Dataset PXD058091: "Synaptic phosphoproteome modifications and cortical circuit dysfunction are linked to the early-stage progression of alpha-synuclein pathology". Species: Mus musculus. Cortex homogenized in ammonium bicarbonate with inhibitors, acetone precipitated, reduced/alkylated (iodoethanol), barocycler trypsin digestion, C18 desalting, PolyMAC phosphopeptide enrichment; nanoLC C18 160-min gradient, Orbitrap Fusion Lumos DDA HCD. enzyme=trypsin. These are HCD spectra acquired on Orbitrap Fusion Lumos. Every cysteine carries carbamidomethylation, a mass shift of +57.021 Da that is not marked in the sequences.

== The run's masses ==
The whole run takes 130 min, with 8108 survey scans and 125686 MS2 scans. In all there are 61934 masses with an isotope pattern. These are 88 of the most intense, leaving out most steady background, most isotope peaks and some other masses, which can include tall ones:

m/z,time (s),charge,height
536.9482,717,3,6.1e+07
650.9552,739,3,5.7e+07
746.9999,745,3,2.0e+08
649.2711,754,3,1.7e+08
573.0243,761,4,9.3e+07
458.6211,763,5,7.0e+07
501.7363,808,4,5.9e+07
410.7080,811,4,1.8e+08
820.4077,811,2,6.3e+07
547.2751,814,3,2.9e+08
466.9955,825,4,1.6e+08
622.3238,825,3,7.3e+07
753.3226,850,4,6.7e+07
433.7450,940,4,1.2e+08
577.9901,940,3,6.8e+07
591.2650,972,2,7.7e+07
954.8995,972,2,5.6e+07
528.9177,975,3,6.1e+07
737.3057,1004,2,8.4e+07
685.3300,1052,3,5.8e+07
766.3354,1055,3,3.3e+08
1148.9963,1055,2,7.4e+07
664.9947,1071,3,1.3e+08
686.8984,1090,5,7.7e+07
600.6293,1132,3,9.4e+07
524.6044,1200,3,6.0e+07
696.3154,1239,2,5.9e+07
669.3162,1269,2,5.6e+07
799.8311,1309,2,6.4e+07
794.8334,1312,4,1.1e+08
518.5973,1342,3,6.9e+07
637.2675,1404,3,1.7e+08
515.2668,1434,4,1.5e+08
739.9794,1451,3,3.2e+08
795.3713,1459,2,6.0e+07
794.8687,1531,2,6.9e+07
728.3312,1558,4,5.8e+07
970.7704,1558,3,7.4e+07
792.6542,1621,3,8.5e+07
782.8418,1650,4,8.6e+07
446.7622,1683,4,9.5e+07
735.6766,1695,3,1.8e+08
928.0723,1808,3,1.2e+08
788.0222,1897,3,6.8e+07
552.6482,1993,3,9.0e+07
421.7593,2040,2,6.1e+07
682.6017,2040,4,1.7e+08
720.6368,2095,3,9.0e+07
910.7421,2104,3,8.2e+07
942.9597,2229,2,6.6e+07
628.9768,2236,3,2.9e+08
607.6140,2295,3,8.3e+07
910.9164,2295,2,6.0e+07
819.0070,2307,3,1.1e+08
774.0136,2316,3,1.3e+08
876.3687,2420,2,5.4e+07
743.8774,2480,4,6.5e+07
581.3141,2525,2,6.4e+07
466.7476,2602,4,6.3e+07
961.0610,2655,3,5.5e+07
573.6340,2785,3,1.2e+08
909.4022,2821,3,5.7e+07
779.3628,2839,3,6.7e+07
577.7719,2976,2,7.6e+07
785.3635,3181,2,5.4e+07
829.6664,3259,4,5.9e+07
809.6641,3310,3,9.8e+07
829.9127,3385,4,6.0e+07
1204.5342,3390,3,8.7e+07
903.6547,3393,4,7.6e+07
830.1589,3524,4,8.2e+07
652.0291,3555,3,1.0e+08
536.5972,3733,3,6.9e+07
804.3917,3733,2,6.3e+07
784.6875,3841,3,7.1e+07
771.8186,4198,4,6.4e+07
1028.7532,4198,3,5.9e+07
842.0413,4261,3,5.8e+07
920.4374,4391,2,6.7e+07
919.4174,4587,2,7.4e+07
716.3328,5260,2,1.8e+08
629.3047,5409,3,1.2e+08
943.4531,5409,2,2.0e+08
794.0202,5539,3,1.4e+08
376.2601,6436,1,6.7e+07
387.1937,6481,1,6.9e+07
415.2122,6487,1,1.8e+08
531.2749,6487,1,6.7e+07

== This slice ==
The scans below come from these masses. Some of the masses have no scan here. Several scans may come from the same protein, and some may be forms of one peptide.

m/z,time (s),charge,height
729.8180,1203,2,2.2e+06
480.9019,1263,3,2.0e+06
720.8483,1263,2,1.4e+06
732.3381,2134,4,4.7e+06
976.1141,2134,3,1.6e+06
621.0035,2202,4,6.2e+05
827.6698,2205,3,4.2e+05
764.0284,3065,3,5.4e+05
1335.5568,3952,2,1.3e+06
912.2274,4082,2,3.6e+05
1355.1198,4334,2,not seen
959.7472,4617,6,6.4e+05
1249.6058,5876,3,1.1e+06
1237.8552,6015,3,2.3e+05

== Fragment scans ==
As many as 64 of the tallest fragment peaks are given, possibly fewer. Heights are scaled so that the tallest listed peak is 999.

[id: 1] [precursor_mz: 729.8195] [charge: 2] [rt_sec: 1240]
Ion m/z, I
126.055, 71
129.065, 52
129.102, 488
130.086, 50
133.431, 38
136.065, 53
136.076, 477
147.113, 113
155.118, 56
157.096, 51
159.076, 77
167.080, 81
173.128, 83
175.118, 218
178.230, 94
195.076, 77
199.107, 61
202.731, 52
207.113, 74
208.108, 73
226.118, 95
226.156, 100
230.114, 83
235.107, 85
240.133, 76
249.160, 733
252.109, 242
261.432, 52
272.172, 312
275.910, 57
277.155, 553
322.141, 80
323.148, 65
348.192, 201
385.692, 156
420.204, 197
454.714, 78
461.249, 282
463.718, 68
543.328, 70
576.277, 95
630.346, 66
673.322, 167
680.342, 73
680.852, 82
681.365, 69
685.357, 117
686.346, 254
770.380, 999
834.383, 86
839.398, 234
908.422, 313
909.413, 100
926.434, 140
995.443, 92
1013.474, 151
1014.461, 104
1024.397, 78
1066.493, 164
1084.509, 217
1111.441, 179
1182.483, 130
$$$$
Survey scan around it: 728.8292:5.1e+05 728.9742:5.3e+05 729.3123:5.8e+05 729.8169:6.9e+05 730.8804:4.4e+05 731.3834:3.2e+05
Putative peptide: IYASSS[Phospho]PPDTGQR
Confidence: very strong
Peak assignments: Imm-Y 136.076, internal-AS 159.076, y1 175.118, internal-YA-CO 207.113, internal-YA 235.107, a2 249.160, b2 277.155, internal-YAS 322.141, b3 348.192, y7^2 385.692, y8-H3PO4^2 420.204, y4 461.249, y9-H3PO4^2 463.718, y5 576.277, y6 673.322, y7 770.380, y8-H3PO4 839.398, y9-H3PO4 926.434, y10-H3PO4 1013.474, y9 1024.397, y11-H3PO4 1084.509, y10 1111.441, y11 1182.483

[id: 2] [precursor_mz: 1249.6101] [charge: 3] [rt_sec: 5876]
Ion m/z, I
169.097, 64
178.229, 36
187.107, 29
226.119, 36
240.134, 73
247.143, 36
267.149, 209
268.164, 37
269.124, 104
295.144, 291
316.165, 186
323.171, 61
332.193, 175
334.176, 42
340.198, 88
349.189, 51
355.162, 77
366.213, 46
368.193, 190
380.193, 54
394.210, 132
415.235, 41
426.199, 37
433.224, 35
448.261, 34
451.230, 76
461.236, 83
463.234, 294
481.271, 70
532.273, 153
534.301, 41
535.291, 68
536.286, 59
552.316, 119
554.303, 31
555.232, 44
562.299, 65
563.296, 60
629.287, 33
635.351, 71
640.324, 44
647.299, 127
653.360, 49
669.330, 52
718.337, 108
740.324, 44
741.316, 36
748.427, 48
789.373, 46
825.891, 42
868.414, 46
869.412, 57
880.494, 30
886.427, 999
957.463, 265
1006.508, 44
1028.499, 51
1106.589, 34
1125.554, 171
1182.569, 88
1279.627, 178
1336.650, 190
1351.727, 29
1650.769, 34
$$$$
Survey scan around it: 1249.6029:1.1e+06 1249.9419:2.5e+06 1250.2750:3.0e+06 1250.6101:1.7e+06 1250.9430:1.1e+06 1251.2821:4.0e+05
Putative peptide: FFVSVPGNVLATLNGSVLDS[Phospho]PSEGPGPAAPAADAEGQK
Confidence: moderate
Competing matches: FFVSVPGNVLATLNGS[Phospho]VLDSPSEGPGPAAPAADAEGQK, very weak; FFVSVPGNVLATLNGSVLDSPS[Phospho]EGPGPAAPAADAEGQK, very weak; FFVSVPGNVLAT[Phospho]LNGSVLDSPSEGPGPAAPAADAEGQK, very weak
The site of the modification is ambiguous.
Peak assignments (top candidate): internal-PA 169.097, internal-VS 187.107, internal-GPA 226.119, internal-PAA 240.134, internal-FV 247.143, a2 267.149, internal-PGN 269.124, b2 295.144, internal-FVS-H2O 316.165, internal-PGPA 323.171, y3 332.193, internal-FVS 334.176, internal-PAAD 355.162, a3 366.213, internal-VPGN 368.193, b3 394.210, internal-PAADA 426.199, y4 461.236, b4-H2O 463.234, y5 532.273, internal-PGNVLA 552.316, b5-H2O 562.299, y6-H2O 629.287, y14^2 640.324, y6 647.299, y7 718.337, y8 789.373, y9-H2O 868.414, y9 886.427, y10 957.463, y11 1028.499, y12 1125.554, y13 1182.569, y14 1279.627, y15 1336.650

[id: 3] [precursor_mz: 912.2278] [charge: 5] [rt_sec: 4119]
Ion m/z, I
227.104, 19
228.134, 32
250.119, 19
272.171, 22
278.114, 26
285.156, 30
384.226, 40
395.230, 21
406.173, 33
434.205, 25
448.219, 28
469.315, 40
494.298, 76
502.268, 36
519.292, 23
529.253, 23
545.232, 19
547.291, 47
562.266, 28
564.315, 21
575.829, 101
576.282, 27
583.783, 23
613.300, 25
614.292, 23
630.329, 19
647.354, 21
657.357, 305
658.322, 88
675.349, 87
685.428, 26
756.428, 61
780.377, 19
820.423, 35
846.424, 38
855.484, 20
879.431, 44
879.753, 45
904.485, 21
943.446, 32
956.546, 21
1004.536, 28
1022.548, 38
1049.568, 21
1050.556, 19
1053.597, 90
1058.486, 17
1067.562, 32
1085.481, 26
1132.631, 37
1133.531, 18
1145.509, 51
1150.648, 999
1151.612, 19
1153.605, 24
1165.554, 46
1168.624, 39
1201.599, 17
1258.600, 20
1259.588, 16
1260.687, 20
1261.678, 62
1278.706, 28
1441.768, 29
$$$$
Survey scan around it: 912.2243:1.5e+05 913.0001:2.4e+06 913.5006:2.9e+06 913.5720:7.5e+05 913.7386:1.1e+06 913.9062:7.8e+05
Putative peptide: NRDVEMGNSVIEENEMKKPY[Phospho]QLIAQDNEPEKPVADSETK as its M+2 isotope
Confidence: very weak
Competing matches: NRDVEMGNS[Phospho]VIEENEMKKPYQLIAQDNEPEKPVADSETK as its M+2 isotope, very weak; NRDVEMGNSVIEEN[Deamidated]EMKKPY[Phospho]QLIAQDNEPEKPVADSETK as its M+1 isotope, very weak; NRDVEMGNSVIEENEMKKPY[Phospho]QLIAQDN[Deamidated]EPEKPVADSETK as its M+1 isotope, very weak
Peak assignments (top candidate): b5 614.292, y8 846.424, b10-NH3 1085.481

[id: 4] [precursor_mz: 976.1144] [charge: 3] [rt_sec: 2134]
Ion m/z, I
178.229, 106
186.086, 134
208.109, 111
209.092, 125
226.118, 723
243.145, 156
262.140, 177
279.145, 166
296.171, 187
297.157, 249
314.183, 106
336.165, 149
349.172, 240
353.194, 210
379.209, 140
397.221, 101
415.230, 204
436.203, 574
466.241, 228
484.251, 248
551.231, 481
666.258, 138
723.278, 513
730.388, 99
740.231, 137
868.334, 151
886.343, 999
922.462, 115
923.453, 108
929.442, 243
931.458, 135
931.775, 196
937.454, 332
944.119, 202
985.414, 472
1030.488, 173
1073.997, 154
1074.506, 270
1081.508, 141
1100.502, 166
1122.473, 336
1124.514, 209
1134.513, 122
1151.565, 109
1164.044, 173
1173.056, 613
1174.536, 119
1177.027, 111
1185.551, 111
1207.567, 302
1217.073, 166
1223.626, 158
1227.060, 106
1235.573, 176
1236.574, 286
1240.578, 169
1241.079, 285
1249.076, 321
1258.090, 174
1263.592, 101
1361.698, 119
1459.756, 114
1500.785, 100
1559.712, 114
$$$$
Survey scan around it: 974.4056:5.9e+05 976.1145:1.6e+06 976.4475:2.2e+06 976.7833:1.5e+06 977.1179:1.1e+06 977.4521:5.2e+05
Putative peptide: ANKTS[Phospho]PTSGEGTRPGGIIHVYGDDSSDK
Confidence: strong
Peak assignments: b2 186.086, internal-NK 243.145, y2 262.140, b3-H2O 296.171, b3-NH3 297.157, b3 314.183, y3 349.172, b4-H2O 397.221, b4 415.230, y4 436.203, b5-H3PO4 484.251, y5 551.231, y6 666.258, y7 723.278, y8-H2O 868.334, y8 886.343, b19-H3PO4^2 922.462, y18^2 937.454, y9 985.414, y20^2 1030.488, y21^2 1073.997, y21^2 isotope 1074.506, y10 1122.473, y22^2 1124.514, y23-H2O^2 1164.044, y23^2 1173.056, y24-H3PO4^2 1207.567, b25-H3PO4^2 1240.578, b25-H3PO4^2 isotope 1241.079, y25-H3PO4^2 1258.090

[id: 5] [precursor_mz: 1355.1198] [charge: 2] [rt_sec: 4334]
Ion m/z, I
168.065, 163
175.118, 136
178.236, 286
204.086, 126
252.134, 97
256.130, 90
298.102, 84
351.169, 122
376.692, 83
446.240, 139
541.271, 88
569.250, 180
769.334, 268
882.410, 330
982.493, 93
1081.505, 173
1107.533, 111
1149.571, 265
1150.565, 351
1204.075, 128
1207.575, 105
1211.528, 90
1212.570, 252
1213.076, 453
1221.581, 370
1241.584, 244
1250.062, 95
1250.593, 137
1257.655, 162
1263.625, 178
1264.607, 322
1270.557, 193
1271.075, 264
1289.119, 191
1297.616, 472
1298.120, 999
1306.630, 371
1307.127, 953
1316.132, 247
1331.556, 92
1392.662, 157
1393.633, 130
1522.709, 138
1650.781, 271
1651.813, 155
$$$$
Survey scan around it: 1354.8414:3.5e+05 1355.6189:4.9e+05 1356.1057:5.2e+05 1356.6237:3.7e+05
Putative peptide: LGPPS[Phospho]SPSAADKEENPAVLAESCFR
Confidence: very weak
Competing matches: LGPPSSPS[Phospho]AADKEENPAVLAESCFR, very weak; LGPPSS[Phospho]PSAADKEENPAVLAESCFR, very weak
The site of the modification is ambiguous.
Peak assignments (top candidate): y1 175.118, y4 569.250, y6 769.334, y7 882.410, y10 1149.571, y10 isotope 1150.565, y11 1263.625, y12 1392.662

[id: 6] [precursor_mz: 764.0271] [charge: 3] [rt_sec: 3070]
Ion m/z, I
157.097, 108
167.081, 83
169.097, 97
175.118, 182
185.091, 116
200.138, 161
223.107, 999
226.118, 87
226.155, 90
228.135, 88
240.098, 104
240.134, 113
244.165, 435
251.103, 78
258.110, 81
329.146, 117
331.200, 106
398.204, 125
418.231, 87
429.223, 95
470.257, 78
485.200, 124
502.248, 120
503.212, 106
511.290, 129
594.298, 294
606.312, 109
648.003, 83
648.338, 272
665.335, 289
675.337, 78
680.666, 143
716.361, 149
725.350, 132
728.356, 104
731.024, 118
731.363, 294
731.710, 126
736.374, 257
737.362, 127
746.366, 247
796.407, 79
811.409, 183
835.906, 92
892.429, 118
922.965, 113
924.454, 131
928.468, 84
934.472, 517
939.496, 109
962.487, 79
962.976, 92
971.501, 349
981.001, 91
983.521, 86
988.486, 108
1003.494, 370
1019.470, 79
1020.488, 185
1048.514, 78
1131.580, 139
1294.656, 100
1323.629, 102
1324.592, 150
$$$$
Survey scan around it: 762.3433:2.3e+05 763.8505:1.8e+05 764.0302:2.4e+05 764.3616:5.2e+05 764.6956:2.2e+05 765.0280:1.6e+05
Putative peptide: SYPSVNIHYKS[Phospho]PTAAGFSQR
Confidence: very strong
Peak assignments: internal-PS-CO 157.097, internal-PS-H2O 167.081, y1 175.118, internal-PS 185.091, internal-NI-CO 200.138, a2 223.107, internal-NI 228.135, b2 251.103, internal-PSVN 398.204, internal-HYK 429.223, y10-H3PO4^2 502.248, internal-PSVNI 511.290, y5 594.298, y6 665.335, y13-H3PO4^2 716.361, p-H3PO4^3 731.363, y7 736.374, y17-H3PO4^2 922.965, y9 934.472, y18-H3PO4^2 971.501, y10-H3PO4 1003.494, y18^2 1020.488, y11-H3PO4 1131.580, y12-H3PO4 1294.656

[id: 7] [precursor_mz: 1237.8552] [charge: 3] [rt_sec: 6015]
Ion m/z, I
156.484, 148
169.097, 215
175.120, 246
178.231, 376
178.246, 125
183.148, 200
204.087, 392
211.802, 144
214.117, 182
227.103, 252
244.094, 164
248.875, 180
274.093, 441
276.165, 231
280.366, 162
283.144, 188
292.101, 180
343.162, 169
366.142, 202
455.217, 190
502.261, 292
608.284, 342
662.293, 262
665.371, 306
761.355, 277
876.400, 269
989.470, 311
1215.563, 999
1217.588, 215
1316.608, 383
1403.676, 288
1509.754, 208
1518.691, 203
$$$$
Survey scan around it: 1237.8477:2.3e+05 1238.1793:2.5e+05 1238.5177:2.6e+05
Putative peptide: NVS[Phospho]IGMGSSDEWS[Phospho]DVQDIIDSTPELDVCPETR
Confidence: very weak
Competing matches: NVS[Phospho]IGMGS[Phospho]SDEWSDVQDIIDSTPELDVCPETR, very weak; NVS[Phospho]IGMGSS[Phospho]DEWSDVQDIIDSTPELDVCPETR, very weak; NVSIGMGS[Phospho]SDEWS[Phospho]DVQDIIDSTPELDVCPETR, very weak
The site of the modification is ambiguous.
Peak assignments (top candidate): y1 175.120, b2 214.117, internal-PE 227.103, internal-QD 244.094, y2 276.165, b3-H3PO4 283.144, internal-DVQ 343.162, y4 502.261, y10^2 608.284, y5 662.293, y6 761.355, y7 876.400, y8 989.470, y10 1215.563, y11 1316.608, y13 1518.691

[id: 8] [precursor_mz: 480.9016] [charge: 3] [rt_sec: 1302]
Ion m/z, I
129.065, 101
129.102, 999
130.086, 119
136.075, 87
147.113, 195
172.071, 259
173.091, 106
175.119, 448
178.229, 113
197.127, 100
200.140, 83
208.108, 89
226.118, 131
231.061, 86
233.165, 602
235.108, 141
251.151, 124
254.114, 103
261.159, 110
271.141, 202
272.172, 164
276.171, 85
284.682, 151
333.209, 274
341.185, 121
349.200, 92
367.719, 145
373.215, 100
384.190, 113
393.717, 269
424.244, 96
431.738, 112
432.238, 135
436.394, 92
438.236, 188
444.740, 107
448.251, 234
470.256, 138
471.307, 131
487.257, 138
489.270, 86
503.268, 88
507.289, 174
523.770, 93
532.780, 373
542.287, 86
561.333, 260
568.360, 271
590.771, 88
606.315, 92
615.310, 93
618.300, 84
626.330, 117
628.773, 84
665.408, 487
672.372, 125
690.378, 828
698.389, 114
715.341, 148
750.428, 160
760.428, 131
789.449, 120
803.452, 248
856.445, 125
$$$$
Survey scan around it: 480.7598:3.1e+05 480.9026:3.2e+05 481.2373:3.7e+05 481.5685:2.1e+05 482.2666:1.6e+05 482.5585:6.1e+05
Putative peptide: LFSSSSS[Phospho]PPPAKR
Confidence: strong
Peak assignments: y1 175.119, a2 233.165, b2 261.159, y5-NH3^2 276.171, y5^2 284.682, y6^2 333.209, y7-H3PO4^2 367.719, y4 471.307, y5 568.360, y11^2 590.771, y6 665.408
Apparently also in the isolation window: NGVELTATR/2 at m/z 480.76, with b2 172.071, b3 271.141, y4 448.251, y5 561.333, y6 690.378, y7 789.449

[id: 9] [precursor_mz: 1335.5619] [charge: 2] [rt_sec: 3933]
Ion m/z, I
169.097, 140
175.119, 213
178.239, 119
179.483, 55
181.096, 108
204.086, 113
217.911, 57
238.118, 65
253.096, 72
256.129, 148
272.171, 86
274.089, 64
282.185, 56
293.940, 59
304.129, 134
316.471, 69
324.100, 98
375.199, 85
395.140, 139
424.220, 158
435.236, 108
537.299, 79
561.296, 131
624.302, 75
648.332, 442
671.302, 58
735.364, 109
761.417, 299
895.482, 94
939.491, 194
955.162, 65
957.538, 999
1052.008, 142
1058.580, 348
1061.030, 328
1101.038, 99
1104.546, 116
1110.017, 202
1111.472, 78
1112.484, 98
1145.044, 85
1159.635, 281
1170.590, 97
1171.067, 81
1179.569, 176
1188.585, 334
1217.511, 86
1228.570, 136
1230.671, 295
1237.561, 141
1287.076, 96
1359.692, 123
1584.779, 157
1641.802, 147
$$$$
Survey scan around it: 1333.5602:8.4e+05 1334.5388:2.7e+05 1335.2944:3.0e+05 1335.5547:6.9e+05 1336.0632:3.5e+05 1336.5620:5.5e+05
Putative peptide: unknown

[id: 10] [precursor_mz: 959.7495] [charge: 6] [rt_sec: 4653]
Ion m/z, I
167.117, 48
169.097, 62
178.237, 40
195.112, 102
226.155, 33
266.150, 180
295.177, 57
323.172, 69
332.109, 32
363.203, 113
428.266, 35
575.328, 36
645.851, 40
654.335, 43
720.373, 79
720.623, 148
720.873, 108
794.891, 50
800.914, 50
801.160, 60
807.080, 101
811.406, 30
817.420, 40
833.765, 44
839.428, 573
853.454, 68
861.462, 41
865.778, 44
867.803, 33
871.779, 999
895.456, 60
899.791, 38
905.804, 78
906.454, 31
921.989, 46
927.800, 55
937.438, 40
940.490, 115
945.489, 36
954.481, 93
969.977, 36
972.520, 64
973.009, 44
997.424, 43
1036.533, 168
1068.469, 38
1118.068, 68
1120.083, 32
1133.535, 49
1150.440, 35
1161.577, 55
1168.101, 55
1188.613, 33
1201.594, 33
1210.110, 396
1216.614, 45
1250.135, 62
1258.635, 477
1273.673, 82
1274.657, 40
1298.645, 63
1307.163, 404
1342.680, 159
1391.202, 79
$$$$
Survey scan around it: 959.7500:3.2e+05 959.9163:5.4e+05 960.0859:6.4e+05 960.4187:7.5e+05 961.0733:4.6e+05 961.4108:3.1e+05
Putative peptide: unassigned

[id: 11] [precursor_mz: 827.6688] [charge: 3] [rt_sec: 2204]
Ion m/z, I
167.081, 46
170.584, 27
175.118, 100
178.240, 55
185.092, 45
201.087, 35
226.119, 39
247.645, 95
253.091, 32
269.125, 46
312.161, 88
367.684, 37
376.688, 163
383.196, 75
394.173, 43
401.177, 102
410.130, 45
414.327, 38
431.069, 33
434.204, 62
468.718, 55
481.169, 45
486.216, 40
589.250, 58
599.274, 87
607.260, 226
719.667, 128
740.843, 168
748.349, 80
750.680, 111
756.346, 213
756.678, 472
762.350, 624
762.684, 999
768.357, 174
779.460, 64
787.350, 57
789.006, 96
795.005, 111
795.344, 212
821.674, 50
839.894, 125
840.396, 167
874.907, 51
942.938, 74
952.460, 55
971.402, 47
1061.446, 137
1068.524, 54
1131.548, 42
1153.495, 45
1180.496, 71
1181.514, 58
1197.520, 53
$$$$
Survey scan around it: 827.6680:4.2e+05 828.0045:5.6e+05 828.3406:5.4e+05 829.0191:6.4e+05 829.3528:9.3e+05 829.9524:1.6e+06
Putative peptide: ERDHS[Phospho]PTPSVFNS[Phospho]DEERYR
Confidence: strong
Competing matches: ERDHS[Phospho]PTPS[Phospho]VFNSDEERYR, very weak
The site of the modification is ambiguous.
Peak assignments (top candidate): y1 175.118, y3^2 247.645, b2-NH3 269.125, y5-H2O^2 367.684, y5^2 376.688, b3 401.177, y6^2 434.204, b5-H3PO4 607.260, y12-H3PO4^2 740.843, p-H3PO4^3 795.005, p-H3PO4^3 isotope 795.344, y14-H3PO4^2 839.894, y14-H3PO4^2 isotope 840.396, y9-H3PO4 1197.520

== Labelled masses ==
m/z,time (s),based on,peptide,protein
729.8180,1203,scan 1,IYASSS[Phospho]PPDTGQR,Prkag2
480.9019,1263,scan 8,LFSSSSS[Phospho]PPPAKR,Mapk8ip3
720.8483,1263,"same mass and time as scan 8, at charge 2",LFSSSSS[Phospho]PPPAKR,Mapk8ip3
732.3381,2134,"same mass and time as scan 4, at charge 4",ANKTS[Phospho]PTSGEGTRPGGIIHVYGDDSSDK,Mapk8ip3
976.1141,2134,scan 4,ANKTS[Phospho]PTSGEGTRPGGIIHVYGDDSSDK,Mapk8ip3
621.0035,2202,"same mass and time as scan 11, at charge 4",ERDHS[Phospho]PTPSVFNS[Phospho]DEERYR (site uncertain),Fip1l1
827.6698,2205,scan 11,ERDHS[Phospho]PTPSVFNS[Phospho]DEERYR (site uncertain),Fip1l1
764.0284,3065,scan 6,SYPSVNIHYKS[Phospho]PTAAGFSQR,Mapk8ip3
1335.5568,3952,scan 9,no label,-
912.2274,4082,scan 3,NRDVEMGNSVIEENEMKKPY[Phospho]QLIAQDNEPEKPVADSETK as its M+2 isotope (only a guess),"Slc1a3, if the peptide is right"
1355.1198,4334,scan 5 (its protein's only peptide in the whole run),LGPPS[Phospho]SPSAADKEENPAVLAESCFR (site uncertain),Efr3a (rests on one peptide)
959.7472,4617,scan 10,no label,-
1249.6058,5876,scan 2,FFVSVPGNVLATLNGSVLDS[Phospho]PSEGPGPAAPAADAEGQK (site uncertain),Mapk8ip3
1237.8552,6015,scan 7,NVS[Phospho]IGMGSSDEWS[Phospho]DVQDIIDSTPELDVCPETR (only a guess),"Mapk8ip3, if the peptide is right"

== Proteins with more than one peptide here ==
- Scans 2, 4, 6 and 8: 4 peptides of C-Jun-amino-terminal kinase-interacting protein 3 (Mapk8ip3, Q9ESN9). These scans cover residues 580-612, 1188-1215 and 1242-1279 of its 1337 residues. Scan 7 may belong here too.